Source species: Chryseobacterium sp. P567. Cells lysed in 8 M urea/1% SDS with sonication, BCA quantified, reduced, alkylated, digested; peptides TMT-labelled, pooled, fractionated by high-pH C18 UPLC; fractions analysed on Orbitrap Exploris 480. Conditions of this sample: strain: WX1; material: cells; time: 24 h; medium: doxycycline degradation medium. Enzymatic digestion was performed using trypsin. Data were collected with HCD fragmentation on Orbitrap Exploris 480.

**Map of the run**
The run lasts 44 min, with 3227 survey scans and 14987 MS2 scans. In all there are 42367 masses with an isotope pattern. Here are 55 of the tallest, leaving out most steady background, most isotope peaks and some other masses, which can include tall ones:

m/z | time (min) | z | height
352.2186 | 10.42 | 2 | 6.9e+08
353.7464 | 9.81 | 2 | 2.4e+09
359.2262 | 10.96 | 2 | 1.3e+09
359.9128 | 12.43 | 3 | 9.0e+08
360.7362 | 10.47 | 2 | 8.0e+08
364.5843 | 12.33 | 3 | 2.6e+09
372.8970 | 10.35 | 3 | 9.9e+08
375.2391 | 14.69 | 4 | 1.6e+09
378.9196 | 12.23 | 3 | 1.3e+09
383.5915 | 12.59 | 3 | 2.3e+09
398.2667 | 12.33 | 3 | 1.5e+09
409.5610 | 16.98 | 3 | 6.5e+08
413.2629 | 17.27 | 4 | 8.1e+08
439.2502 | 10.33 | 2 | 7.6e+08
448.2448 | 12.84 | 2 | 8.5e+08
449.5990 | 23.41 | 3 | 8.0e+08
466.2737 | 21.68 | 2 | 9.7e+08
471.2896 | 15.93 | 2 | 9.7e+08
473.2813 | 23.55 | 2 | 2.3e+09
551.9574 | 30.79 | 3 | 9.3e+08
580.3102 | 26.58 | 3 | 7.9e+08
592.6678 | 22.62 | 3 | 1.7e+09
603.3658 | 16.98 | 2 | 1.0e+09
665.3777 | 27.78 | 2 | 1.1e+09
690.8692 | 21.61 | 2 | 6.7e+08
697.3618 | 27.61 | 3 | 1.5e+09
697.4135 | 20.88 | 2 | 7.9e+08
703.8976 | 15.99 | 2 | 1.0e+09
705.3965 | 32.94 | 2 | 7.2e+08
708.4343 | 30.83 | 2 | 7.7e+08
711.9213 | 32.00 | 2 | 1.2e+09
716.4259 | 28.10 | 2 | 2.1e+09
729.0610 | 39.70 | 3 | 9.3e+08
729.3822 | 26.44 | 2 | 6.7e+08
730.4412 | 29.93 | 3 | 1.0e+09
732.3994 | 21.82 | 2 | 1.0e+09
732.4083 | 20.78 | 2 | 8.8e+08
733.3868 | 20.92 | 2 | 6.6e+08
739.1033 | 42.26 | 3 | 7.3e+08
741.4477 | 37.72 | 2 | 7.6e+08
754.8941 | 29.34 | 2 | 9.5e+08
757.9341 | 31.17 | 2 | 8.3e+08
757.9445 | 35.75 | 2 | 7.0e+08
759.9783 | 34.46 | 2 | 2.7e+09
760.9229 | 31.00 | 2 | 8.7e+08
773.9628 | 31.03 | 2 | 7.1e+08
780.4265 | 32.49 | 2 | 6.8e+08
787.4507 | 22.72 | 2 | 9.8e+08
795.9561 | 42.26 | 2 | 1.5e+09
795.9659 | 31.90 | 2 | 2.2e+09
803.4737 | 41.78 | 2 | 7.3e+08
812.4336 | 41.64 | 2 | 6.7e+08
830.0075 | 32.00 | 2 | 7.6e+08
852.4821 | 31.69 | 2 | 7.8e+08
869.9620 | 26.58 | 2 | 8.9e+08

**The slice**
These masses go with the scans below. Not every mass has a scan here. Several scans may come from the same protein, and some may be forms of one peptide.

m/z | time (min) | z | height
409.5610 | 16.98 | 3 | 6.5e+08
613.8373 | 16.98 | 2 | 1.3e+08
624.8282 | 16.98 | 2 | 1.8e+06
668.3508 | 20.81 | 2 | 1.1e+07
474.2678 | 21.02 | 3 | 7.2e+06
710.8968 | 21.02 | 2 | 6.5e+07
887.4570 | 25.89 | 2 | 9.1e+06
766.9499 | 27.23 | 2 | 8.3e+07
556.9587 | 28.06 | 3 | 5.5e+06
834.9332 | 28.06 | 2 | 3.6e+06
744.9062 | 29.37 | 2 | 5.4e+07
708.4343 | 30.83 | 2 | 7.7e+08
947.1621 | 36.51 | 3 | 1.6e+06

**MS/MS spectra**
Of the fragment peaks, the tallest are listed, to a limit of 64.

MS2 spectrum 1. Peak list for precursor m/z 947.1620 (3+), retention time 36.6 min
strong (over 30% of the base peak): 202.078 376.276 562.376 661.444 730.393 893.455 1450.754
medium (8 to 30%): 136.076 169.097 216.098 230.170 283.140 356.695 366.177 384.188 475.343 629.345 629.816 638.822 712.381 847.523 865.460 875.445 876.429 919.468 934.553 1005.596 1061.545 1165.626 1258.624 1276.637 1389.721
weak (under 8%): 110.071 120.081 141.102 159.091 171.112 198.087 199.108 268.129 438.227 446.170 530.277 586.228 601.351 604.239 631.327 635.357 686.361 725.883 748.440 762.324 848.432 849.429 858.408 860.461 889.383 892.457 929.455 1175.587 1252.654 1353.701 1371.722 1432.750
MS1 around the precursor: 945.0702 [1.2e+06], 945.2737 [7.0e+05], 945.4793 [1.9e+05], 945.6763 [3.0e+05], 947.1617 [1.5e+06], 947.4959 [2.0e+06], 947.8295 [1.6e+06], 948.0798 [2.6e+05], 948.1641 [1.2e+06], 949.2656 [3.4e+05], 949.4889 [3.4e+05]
Peak identities:
- y1, 376.276
- y2, 475.343
- y3, 562.376
- y4, 661.444
- y5, 847.523
- y6, 934.553
- y7, 1005.596
- y8, 1165.626
- y9, 1252.654
- y10, 1353.701
- y11, 1450.754
- y11(2+), 725.883
- b3, 530.277
- b4, 629.345
- b5, 730.393
- b6, 893.455
- b8, 1061.545
- b9, 1175.587
- b10, 1276.637
- b11, 1389.721
- y11-H2O, 1432.750
- b5-H2O, 712.381
- b6-H2O, 875.445
- b6-NH3, 876.429
- b10-H2O, 1258.624
- a4, 601.351
- a6, 865.460
- PA-CO internal, 141.102
- PA internal, 169.097
- PT-CO internal, 171.112
- NT-H2O internal, 198.087
- PT internal, 199.108
- NT internal, 216.098
- PAN internal, 283.140
- PANT internal, 384.188
- PTSC(cam) internal, 446.170
- PTSC(cam)AS internal, 604.239
- immonium Y, 136.076
- immonium W, 159.091
- whole tag, 230.170
Assignment: (tmt)-GENVTYPANTLPTSC(cam)ASWVSVK(tmt), almost certain, 99%
From: Molecular chaperone (EU348_06935, A0A411DKM7, Chryseobacterium indologenes)

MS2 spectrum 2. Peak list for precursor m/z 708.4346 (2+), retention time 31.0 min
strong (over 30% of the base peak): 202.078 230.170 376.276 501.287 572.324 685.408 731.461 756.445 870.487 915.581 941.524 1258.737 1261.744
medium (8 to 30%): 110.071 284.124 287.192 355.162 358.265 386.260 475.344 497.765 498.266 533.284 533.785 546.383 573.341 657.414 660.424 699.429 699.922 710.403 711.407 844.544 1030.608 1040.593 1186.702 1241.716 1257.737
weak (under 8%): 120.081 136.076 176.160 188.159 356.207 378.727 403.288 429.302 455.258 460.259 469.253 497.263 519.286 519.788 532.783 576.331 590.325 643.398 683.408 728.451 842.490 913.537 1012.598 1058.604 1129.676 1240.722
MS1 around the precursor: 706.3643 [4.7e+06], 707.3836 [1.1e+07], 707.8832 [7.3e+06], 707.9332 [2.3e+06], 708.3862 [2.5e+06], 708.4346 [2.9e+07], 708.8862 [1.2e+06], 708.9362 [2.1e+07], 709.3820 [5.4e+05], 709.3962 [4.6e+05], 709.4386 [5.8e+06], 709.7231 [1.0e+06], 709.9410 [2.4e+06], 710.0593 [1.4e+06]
Peak identities:
- y1, 376.276
- y2, 475.344
- y3, 546.383
- y4, 660.424
- y5, 731.461
- y6, 844.544
- y7, 915.581
- y8, 1030.608
- y9, 1129.676
- b1, 287.192
- b2, 386.260
- b3, 501.287
- b4, 572.324
- b5, 685.408
- b6, 756.445
- b7, 870.487
- b8, 941.524
- b9, 1040.593
- y4-NH3, 643.398
- y8-H2O, 1012.598
- a2, 358.265
- a5, 657.414
- a6, 728.451
- a7, 842.490
- p-H2O(2+), 699.429
- p-NH3(2+), 699.922
- whole tag, 230.170
Assignment: (tmt)-GVDALANAVK(tmt), almost certain, 99%
From: Chaperonin GroEL (groL, A0A411DKB4, Chryseobacterium indologenes)

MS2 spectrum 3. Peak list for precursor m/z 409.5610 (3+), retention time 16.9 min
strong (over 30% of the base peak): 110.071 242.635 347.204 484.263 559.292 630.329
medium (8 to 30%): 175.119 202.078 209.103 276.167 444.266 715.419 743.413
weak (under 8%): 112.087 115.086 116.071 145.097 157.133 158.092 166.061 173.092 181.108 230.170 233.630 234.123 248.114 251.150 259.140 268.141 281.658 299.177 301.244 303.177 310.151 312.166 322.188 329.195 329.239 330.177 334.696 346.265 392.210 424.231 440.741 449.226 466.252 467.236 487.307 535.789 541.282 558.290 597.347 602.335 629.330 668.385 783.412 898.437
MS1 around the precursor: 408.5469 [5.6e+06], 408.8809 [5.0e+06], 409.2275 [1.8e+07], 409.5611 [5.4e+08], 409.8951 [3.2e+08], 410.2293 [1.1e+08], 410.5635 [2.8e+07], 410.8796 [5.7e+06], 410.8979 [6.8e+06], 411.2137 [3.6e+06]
Peak identities:
- y1, 175.119
- y2, 276.167
- y3, 347.204
- y4, 484.263
- y4(2+), 242.635
- y5, 597.347
- y5(2+), 299.177
- y6, 668.385
- y6(2+), 334.696
- y7, 783.412
- y7(2+), 392.210
- y8, 898.437
- b1, 329.239
- b2, 444.266
- b3, 559.292
- b4, 630.329
- b5, 743.413
- b6(2+), 440.741
- y1-NH3, 158.092
- y2-NH3, 259.140
- y3-H2O, 329.195
- y3-NH3, 330.177
- y4-H2O, 466.252
- y4-NH3, 467.236
- y4-H2O(2+), 233.630
- y4-NH3(2+), 234.123
- b3-H2O, 541.282
- a1, 301.244
- a4, 602.335
- a5, 715.419
- AT-CO internal, 145.097
- AT internal, 173.092
- HA-CO internal, 181.108
- HA internal, 209.103
- LH internal, 251.150
- HAT internal, 310.151
- ALH internal, 322.188
- immonium H, 110.071
- immonium R-NH3, 112.087
- whole tag, 230.170
Assignment: (tmt)-VDDALHATR, almost certain, 99%
From: Chaperonin GroEL (groL, A0A411DKB4, Chryseobacterium indologenes)

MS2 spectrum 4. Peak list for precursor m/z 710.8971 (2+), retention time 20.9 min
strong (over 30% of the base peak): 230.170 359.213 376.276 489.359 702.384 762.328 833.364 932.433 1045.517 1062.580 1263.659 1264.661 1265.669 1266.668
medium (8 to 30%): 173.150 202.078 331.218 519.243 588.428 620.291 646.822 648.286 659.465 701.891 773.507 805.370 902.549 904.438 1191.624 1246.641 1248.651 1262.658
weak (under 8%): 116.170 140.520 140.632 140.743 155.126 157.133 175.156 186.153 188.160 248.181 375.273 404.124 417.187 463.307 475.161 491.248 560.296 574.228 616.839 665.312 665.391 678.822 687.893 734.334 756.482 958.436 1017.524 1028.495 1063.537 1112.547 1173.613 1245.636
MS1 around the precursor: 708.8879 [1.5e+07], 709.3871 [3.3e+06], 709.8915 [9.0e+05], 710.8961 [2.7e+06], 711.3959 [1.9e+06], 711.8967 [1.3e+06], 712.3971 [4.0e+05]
Peak identities:
- y1, 376.276
- y2, 489.359
- y3, 588.428
- y4, 659.465
- y5, 773.507
- y6, 902.549
- y7, 1062.580
- b1, 359.213
- b2, 519.243
- b3, 648.286
- b4, 762.328
- b5, 833.364
- b6, 932.433
- b7, 1045.517
- y5-NH3, 756.482
- b7-NH3, 1028.495
- a1, 331.218
- a2, 491.248
- a3, 620.291
- a4, 734.334
- a5, 805.370
- a6, 904.438
- a7, 1017.524
- p-H2O(2+), 701.891
- p-NH3(2+), 702.384
- C(cam)EN internal, 404.124
- C(cam)ENA internal, 475.161
- whole tag, 230.170
Assignment: (tmt)-EC(cam)ENAVIK(tmt), almost certain, 99%
From: Aldo/keto reductase (EU348_11610, A0A411DNB4, Chryseobacterium indologenes)

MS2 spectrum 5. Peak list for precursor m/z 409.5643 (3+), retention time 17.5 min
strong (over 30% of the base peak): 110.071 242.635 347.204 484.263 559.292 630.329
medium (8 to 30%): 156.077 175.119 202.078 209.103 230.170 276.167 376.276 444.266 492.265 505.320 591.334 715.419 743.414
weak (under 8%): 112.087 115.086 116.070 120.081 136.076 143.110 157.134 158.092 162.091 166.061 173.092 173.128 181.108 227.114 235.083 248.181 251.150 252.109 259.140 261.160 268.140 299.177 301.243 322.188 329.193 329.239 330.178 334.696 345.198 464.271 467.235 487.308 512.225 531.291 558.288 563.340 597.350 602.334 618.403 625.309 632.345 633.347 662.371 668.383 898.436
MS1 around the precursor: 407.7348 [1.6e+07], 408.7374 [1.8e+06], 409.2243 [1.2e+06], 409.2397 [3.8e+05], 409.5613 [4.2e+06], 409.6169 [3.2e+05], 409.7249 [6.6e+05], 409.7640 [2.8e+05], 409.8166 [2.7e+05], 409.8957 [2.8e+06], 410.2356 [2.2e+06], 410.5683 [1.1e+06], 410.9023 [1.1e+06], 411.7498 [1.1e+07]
The same precursor as scan 3. The peaks in common include scan 3's y3, y4, y4(2+), y5, y5(2+), y6, y6(2+) and y8.
Peak identities:
- y1, 175.119
- y2, 276.167
- y3, 347.204
- y4, 484.263
- y4(2+), 242.635
- y5, 597.350
- y5(2+), 299.177
- y6, 668.383
- y6(2+), 334.696
- y8, 898.436
- b1, 329.239
- b2, 444.266
- b3, 559.292
- b4, 630.329
- b5, 743.414
- y1-NH3, 158.092
- y2-NH3, 259.140
- y3-H2O, 329.193
- y3-NH3, 330.178
- y4-NH3, 467.235
- a1, 301.243
- a4, 602.334
- a5, 715.419
- AT internal, 173.092
- HA-CO internal, 181.108
- HA internal, 209.103
- LH internal, 251.150
- ALH internal, 322.188
- immonium H, 110.071
- immonium R-NH3, 112.087
- whole tag, 230.170
Assignment: (tmt)-VDDALHATR, highly likely, 90%
From: Chaperonin GroEL (groL, A0A411DKB4, Chryseobacterium indologenes)

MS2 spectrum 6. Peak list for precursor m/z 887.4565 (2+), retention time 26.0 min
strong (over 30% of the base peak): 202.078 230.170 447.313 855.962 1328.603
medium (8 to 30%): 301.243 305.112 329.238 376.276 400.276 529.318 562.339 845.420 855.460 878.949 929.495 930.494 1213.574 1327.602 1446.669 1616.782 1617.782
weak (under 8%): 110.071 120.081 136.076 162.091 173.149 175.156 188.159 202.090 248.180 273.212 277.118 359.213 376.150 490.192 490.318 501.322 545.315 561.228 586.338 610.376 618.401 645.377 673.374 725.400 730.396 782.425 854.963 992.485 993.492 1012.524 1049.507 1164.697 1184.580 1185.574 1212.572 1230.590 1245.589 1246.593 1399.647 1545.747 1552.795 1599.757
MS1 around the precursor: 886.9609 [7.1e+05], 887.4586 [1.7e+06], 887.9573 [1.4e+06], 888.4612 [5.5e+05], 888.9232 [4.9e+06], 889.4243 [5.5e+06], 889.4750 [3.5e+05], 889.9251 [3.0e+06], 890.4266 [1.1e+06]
Peak identities:
- y1, 376.276
- y2, 447.313
- y3, 562.339
- y4, 725.400
- y5, 782.425
- y6, 929.495
- y10, 1245.589
- b1, 329.238
- b2, 400.276
- b3, 529.318
- b4, 586.338
- b5, 673.374
- b6, 730.396
- b7, 845.420
- b8, 992.485
- b9, 1049.507
- b10, 1212.572
- b11, 1327.602
- y3-NH3, 545.315
- a1, 301.243
- a3, 501.322
- a5, 645.377
- a10, 1184.580
- p-NH3(2+), 878.949
- immonium F, 120.081
- immonium Y, 136.076
- whole tag, 230.170
- y6 iso1, 930.494
- b8 iso1, 993.492
- a10 iso1, 1185.574
- y10 iso1, 1246.593
Assignment: (tmt)-VAEGSGDFGYN(deam)AK(tmt), almost certain, 99%
From: Chaperonin GroEL (groL, A0A411DKB4, Chryseobacterium indologenes)

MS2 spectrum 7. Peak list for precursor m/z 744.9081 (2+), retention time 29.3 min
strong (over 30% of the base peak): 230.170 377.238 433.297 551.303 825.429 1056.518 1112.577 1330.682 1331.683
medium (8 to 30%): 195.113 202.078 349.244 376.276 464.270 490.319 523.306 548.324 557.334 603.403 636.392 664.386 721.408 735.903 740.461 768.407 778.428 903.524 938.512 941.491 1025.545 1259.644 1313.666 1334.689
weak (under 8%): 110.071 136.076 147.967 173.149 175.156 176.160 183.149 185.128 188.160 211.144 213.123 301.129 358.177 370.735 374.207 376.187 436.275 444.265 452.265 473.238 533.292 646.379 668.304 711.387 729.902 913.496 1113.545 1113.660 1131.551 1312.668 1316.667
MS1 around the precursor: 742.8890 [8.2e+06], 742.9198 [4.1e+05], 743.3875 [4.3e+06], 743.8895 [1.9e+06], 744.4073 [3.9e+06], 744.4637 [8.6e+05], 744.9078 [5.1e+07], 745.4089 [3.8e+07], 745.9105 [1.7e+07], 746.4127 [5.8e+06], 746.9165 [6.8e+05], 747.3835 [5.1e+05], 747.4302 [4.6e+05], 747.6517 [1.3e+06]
Peak identities:
- y1, 376.276
- y2, 433.297
- y3, 548.324
- y4, 711.387
- y5, 768.407
- y6, 825.429
- y7, 938.512
- y8, 1025.545
- y9, 1112.577
- b1, 377.238
- b2, 464.270
- b3, 551.303
- b4, 664.386
- b5, 721.408
- b6, 778.428
- b7, 941.491
- b8, 1056.518
- b9, 1113.545
- b3-H2O, 533.292
- b4-H2O, 646.379
- a1, 349.244
- a2, 436.275
- a3, 523.306
- a4, 636.392
- a7, 913.496
- p-H2O(2+), 735.903
- immonium Y, 136.076
- whole tag, 230.170
Assignment: (tmt)-FSSIGGYDGK(tmt), almost certain, 99%
From: Type IX secretion system outer membrane channel protein PorV (porV, A0A411DIV8, Chryseobacterium indologenes)

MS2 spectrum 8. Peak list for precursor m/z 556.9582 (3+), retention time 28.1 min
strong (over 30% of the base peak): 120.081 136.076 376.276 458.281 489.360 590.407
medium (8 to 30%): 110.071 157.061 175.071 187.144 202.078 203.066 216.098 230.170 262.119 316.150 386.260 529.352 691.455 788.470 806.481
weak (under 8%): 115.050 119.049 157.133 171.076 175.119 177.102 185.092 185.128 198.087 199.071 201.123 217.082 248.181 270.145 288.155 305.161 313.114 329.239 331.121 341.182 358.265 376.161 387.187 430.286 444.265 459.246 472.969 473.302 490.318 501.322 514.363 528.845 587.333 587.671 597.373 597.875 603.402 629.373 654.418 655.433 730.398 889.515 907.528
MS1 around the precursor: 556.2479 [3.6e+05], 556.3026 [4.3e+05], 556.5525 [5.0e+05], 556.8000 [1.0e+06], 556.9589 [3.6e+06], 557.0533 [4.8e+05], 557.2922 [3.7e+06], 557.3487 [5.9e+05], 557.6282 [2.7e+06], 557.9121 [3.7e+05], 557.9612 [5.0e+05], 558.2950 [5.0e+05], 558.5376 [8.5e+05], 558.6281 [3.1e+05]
Peak identities:
- y1, 376.276
- y2, 489.360
- y3, 590.407
- y4, 691.455
- y5, 806.481
- y6, 907.528
- b2, 203.066
- b3, 316.150
- b4, 387.187
- y1-H2O, 358.265
- y5-H2O, 788.470
- y6-H2O, 889.515
- a2, 175.071
- a3, 288.155
- GG internal, 115.050
- LA-CO internal, 157.133
- LA internal, 185.128
- NT-H2O internal, 198.087
- TD-H2O internal, 199.071
- NT internal, 216.098
- TD internal, 217.082
- FN internal, 262.119
- GGFN internal, 376.161
- immonium F, 120.081
- whole tag, 230.170
Assignment: SDLAGGFNTDTTLK(tmt), almost certain, 99%
From: Type IX secretion system outer membrane channel protein PorV (porV, A0A411DIV8, Chryseobacterium indologenes)

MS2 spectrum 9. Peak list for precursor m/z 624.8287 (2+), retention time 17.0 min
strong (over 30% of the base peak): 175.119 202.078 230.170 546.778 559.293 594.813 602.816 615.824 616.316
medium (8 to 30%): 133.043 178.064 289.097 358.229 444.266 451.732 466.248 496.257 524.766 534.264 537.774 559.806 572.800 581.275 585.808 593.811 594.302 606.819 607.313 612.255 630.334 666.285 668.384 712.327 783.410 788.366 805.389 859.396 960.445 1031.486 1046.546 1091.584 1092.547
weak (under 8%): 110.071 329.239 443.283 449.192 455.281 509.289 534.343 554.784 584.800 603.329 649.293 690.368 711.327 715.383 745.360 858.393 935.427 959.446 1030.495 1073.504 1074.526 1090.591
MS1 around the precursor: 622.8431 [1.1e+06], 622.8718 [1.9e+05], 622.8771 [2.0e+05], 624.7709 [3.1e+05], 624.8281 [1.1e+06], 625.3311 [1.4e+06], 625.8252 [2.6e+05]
Compared with scan 5, this peptide measures about 21.97 Da heavier. The peaks in common include scan 5's b1, b2, y1 and y6. Moved by the same mass: scan 5's b3 to 581.275.
Peak identities:
- y1, 175.119
- y6, 668.384
- y7, 805.389
- b1, 329.239
- b2, 444.266
- b3, 581.275
- b6(2+), 451.732
- b8(2+), 537.774
- y4-H2O, 466.248
- y7-NH3, 788.366
- p-H2O(2+), 615.824
- p-NH3(2+), 616.316
- immonium H, 110.071
- whole tag, 230.170
Assignment: (tmt)-VDDALHATR plus a sodium ion in place of a proton (+21.982 Da), site not determined, highly likely, 90%
From: Chaperonin GroEL (groL, A0A411DKB4, Chryseobacterium indologenes)

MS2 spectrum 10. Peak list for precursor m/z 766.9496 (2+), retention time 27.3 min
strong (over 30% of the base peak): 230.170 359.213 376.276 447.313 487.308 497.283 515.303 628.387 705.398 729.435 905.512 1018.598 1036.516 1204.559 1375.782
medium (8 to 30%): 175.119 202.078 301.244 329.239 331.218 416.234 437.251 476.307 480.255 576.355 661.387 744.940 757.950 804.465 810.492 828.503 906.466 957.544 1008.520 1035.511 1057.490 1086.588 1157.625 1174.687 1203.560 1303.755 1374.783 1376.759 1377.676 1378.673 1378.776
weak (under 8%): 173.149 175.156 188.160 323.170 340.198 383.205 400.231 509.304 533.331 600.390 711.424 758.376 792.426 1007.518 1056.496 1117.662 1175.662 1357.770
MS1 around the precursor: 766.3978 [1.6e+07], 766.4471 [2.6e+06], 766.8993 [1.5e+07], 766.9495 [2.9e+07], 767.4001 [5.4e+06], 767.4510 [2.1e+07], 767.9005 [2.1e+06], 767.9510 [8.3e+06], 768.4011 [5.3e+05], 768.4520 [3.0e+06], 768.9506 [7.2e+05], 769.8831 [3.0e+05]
Peak identities:
- y1, 376.276
- y2, 447.313
- y3, 576.355
- y4, 705.398
- y5, 804.465
- y6, 905.512
- y7, 1018.598
- y8, 1117.662
- y9, 1174.687
- b1, 359.213
- b2, 416.234
- b3, 515.303
- b4, 628.387
- b5, 729.435
- b6, 828.503
- b7, 957.544
- b8, 1086.588
- b9, 1157.625
- b5-H2O, 711.424
- b6-H2O, 810.492
- a1, 331.218
- a3, 487.308
- a4, 600.390
- p-H2O(2+), 757.950
- whole tag, 230.170
Assignment: (tmt)-EGVITVEEAK(tmt), almost certain, 99%
From: Chaperonin GroEL (groL, A0A411DKB4, Chryseobacterium indologenes)

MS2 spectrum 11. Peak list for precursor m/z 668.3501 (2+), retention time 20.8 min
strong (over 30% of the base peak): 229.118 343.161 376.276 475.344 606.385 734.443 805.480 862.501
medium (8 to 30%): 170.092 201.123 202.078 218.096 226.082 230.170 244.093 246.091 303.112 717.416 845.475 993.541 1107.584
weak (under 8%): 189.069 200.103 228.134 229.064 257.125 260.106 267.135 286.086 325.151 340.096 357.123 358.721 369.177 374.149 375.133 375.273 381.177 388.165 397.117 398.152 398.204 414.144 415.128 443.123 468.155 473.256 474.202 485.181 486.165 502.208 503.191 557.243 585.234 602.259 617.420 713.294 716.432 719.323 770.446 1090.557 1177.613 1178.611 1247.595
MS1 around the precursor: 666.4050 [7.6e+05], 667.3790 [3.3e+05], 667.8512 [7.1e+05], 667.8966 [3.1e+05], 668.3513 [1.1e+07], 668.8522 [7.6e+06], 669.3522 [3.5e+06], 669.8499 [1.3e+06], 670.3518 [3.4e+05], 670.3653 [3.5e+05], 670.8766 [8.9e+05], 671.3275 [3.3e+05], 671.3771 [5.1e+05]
Peak identities:
- y1, 376.276
- y2, 475.344
- y3, 606.385
- y4, 734.443
- y5, 805.480
- y6, 862.501
- y7, 993.541
- y8, 1107.584
- b2, 229.118
- b3, 343.161
- b4, 474.202
- b6, 602.259
- y4-H2O, 716.432
- y4-NH3, 717.416
- y6-NH3, 845.475
- y8-NH3, 1090.557
- b3-H2O, 325.151
- b6-NH3, 585.234
- b7-NH3, 713.294
- a2, 201.123
- MG internal, 189.069
- AQ internal, 200.103
- NM-CO internal, 218.096
- EN-H2O internal, 226.082
- EN internal, 244.093
- NM internal, 246.091
- GAQ internal, 257.125
- QM internal, 260.106
- NMG internal, 303.112
- ENM-H2O internal, 357.123
- NMGA internal, 374.149
- ENM internal, 375.133
- MGAQ internal, 388.165
- whole tag, 230.170
Assignment: VENMGAQMVK(tmt), almost certain, 99%
From: Chaperonin GroEL (groL, A0A411DKB4, Chryseobacterium indologenes)

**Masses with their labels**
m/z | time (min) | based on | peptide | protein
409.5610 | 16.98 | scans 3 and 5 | (tmt)-VDDALHATR | groL
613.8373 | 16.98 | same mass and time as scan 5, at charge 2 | (tmt)-VDDALHATR | groL
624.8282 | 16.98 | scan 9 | (tmt)-VDDALHATR, carrying a sodium ion in place of a proton (+21.982 Da) at an undetermined site | groL
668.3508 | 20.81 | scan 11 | VENMGAQMVK(tmt) | groL
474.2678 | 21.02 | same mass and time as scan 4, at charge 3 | (tmt)-EC(cam)ENAVIK(tmt) | Aldo/keto reductase (A0A411DNB4)
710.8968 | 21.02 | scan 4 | (tmt)-EC(cam)ENAVIK(tmt) | Aldo/keto reductase (A0A411DNB4)
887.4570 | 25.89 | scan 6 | (tmt)-VAEGSGDFGYN(deam)AK(tmt) | groL
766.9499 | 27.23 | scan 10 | (tmt)-EGVITVEEAK(tmt) | groL
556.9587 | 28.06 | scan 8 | SDLAGGFNTDTTLK(tmt) | porV
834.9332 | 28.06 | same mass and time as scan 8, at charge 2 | SDLAGGFNTDTTLK(tmt) | porV
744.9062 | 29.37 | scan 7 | (tmt)-FSSIGGYDGK(tmt) | porV
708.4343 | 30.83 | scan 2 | (tmt)-GVDALANAVK(tmt) | groL
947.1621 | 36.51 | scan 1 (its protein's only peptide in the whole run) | (tmt)-GENVTYPANTLPTSC(cam)ASWVSVK(tmt) | Molecular chaperone (A0A411DKM7) (rests on one peptide)

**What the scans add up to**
- Scans 2, 3, 5, 6, 9, 10 and 11: 5 peptides of Chaperonin GroEL (groL, A0A411DKB4, Chryseobacterium indologenes). These scans cover residues 18-27, 65-74, 172-181, 396-404 and 469-481 of its 541 residues.
- Scans 7 and 8: 2 peptides of Type IX secretion system outer membrane channel protein PorV (porV, A0A411DIV8, Chryseobacterium indologenes). These scans cover residues 170-183 and 201-210 of its 387 residues.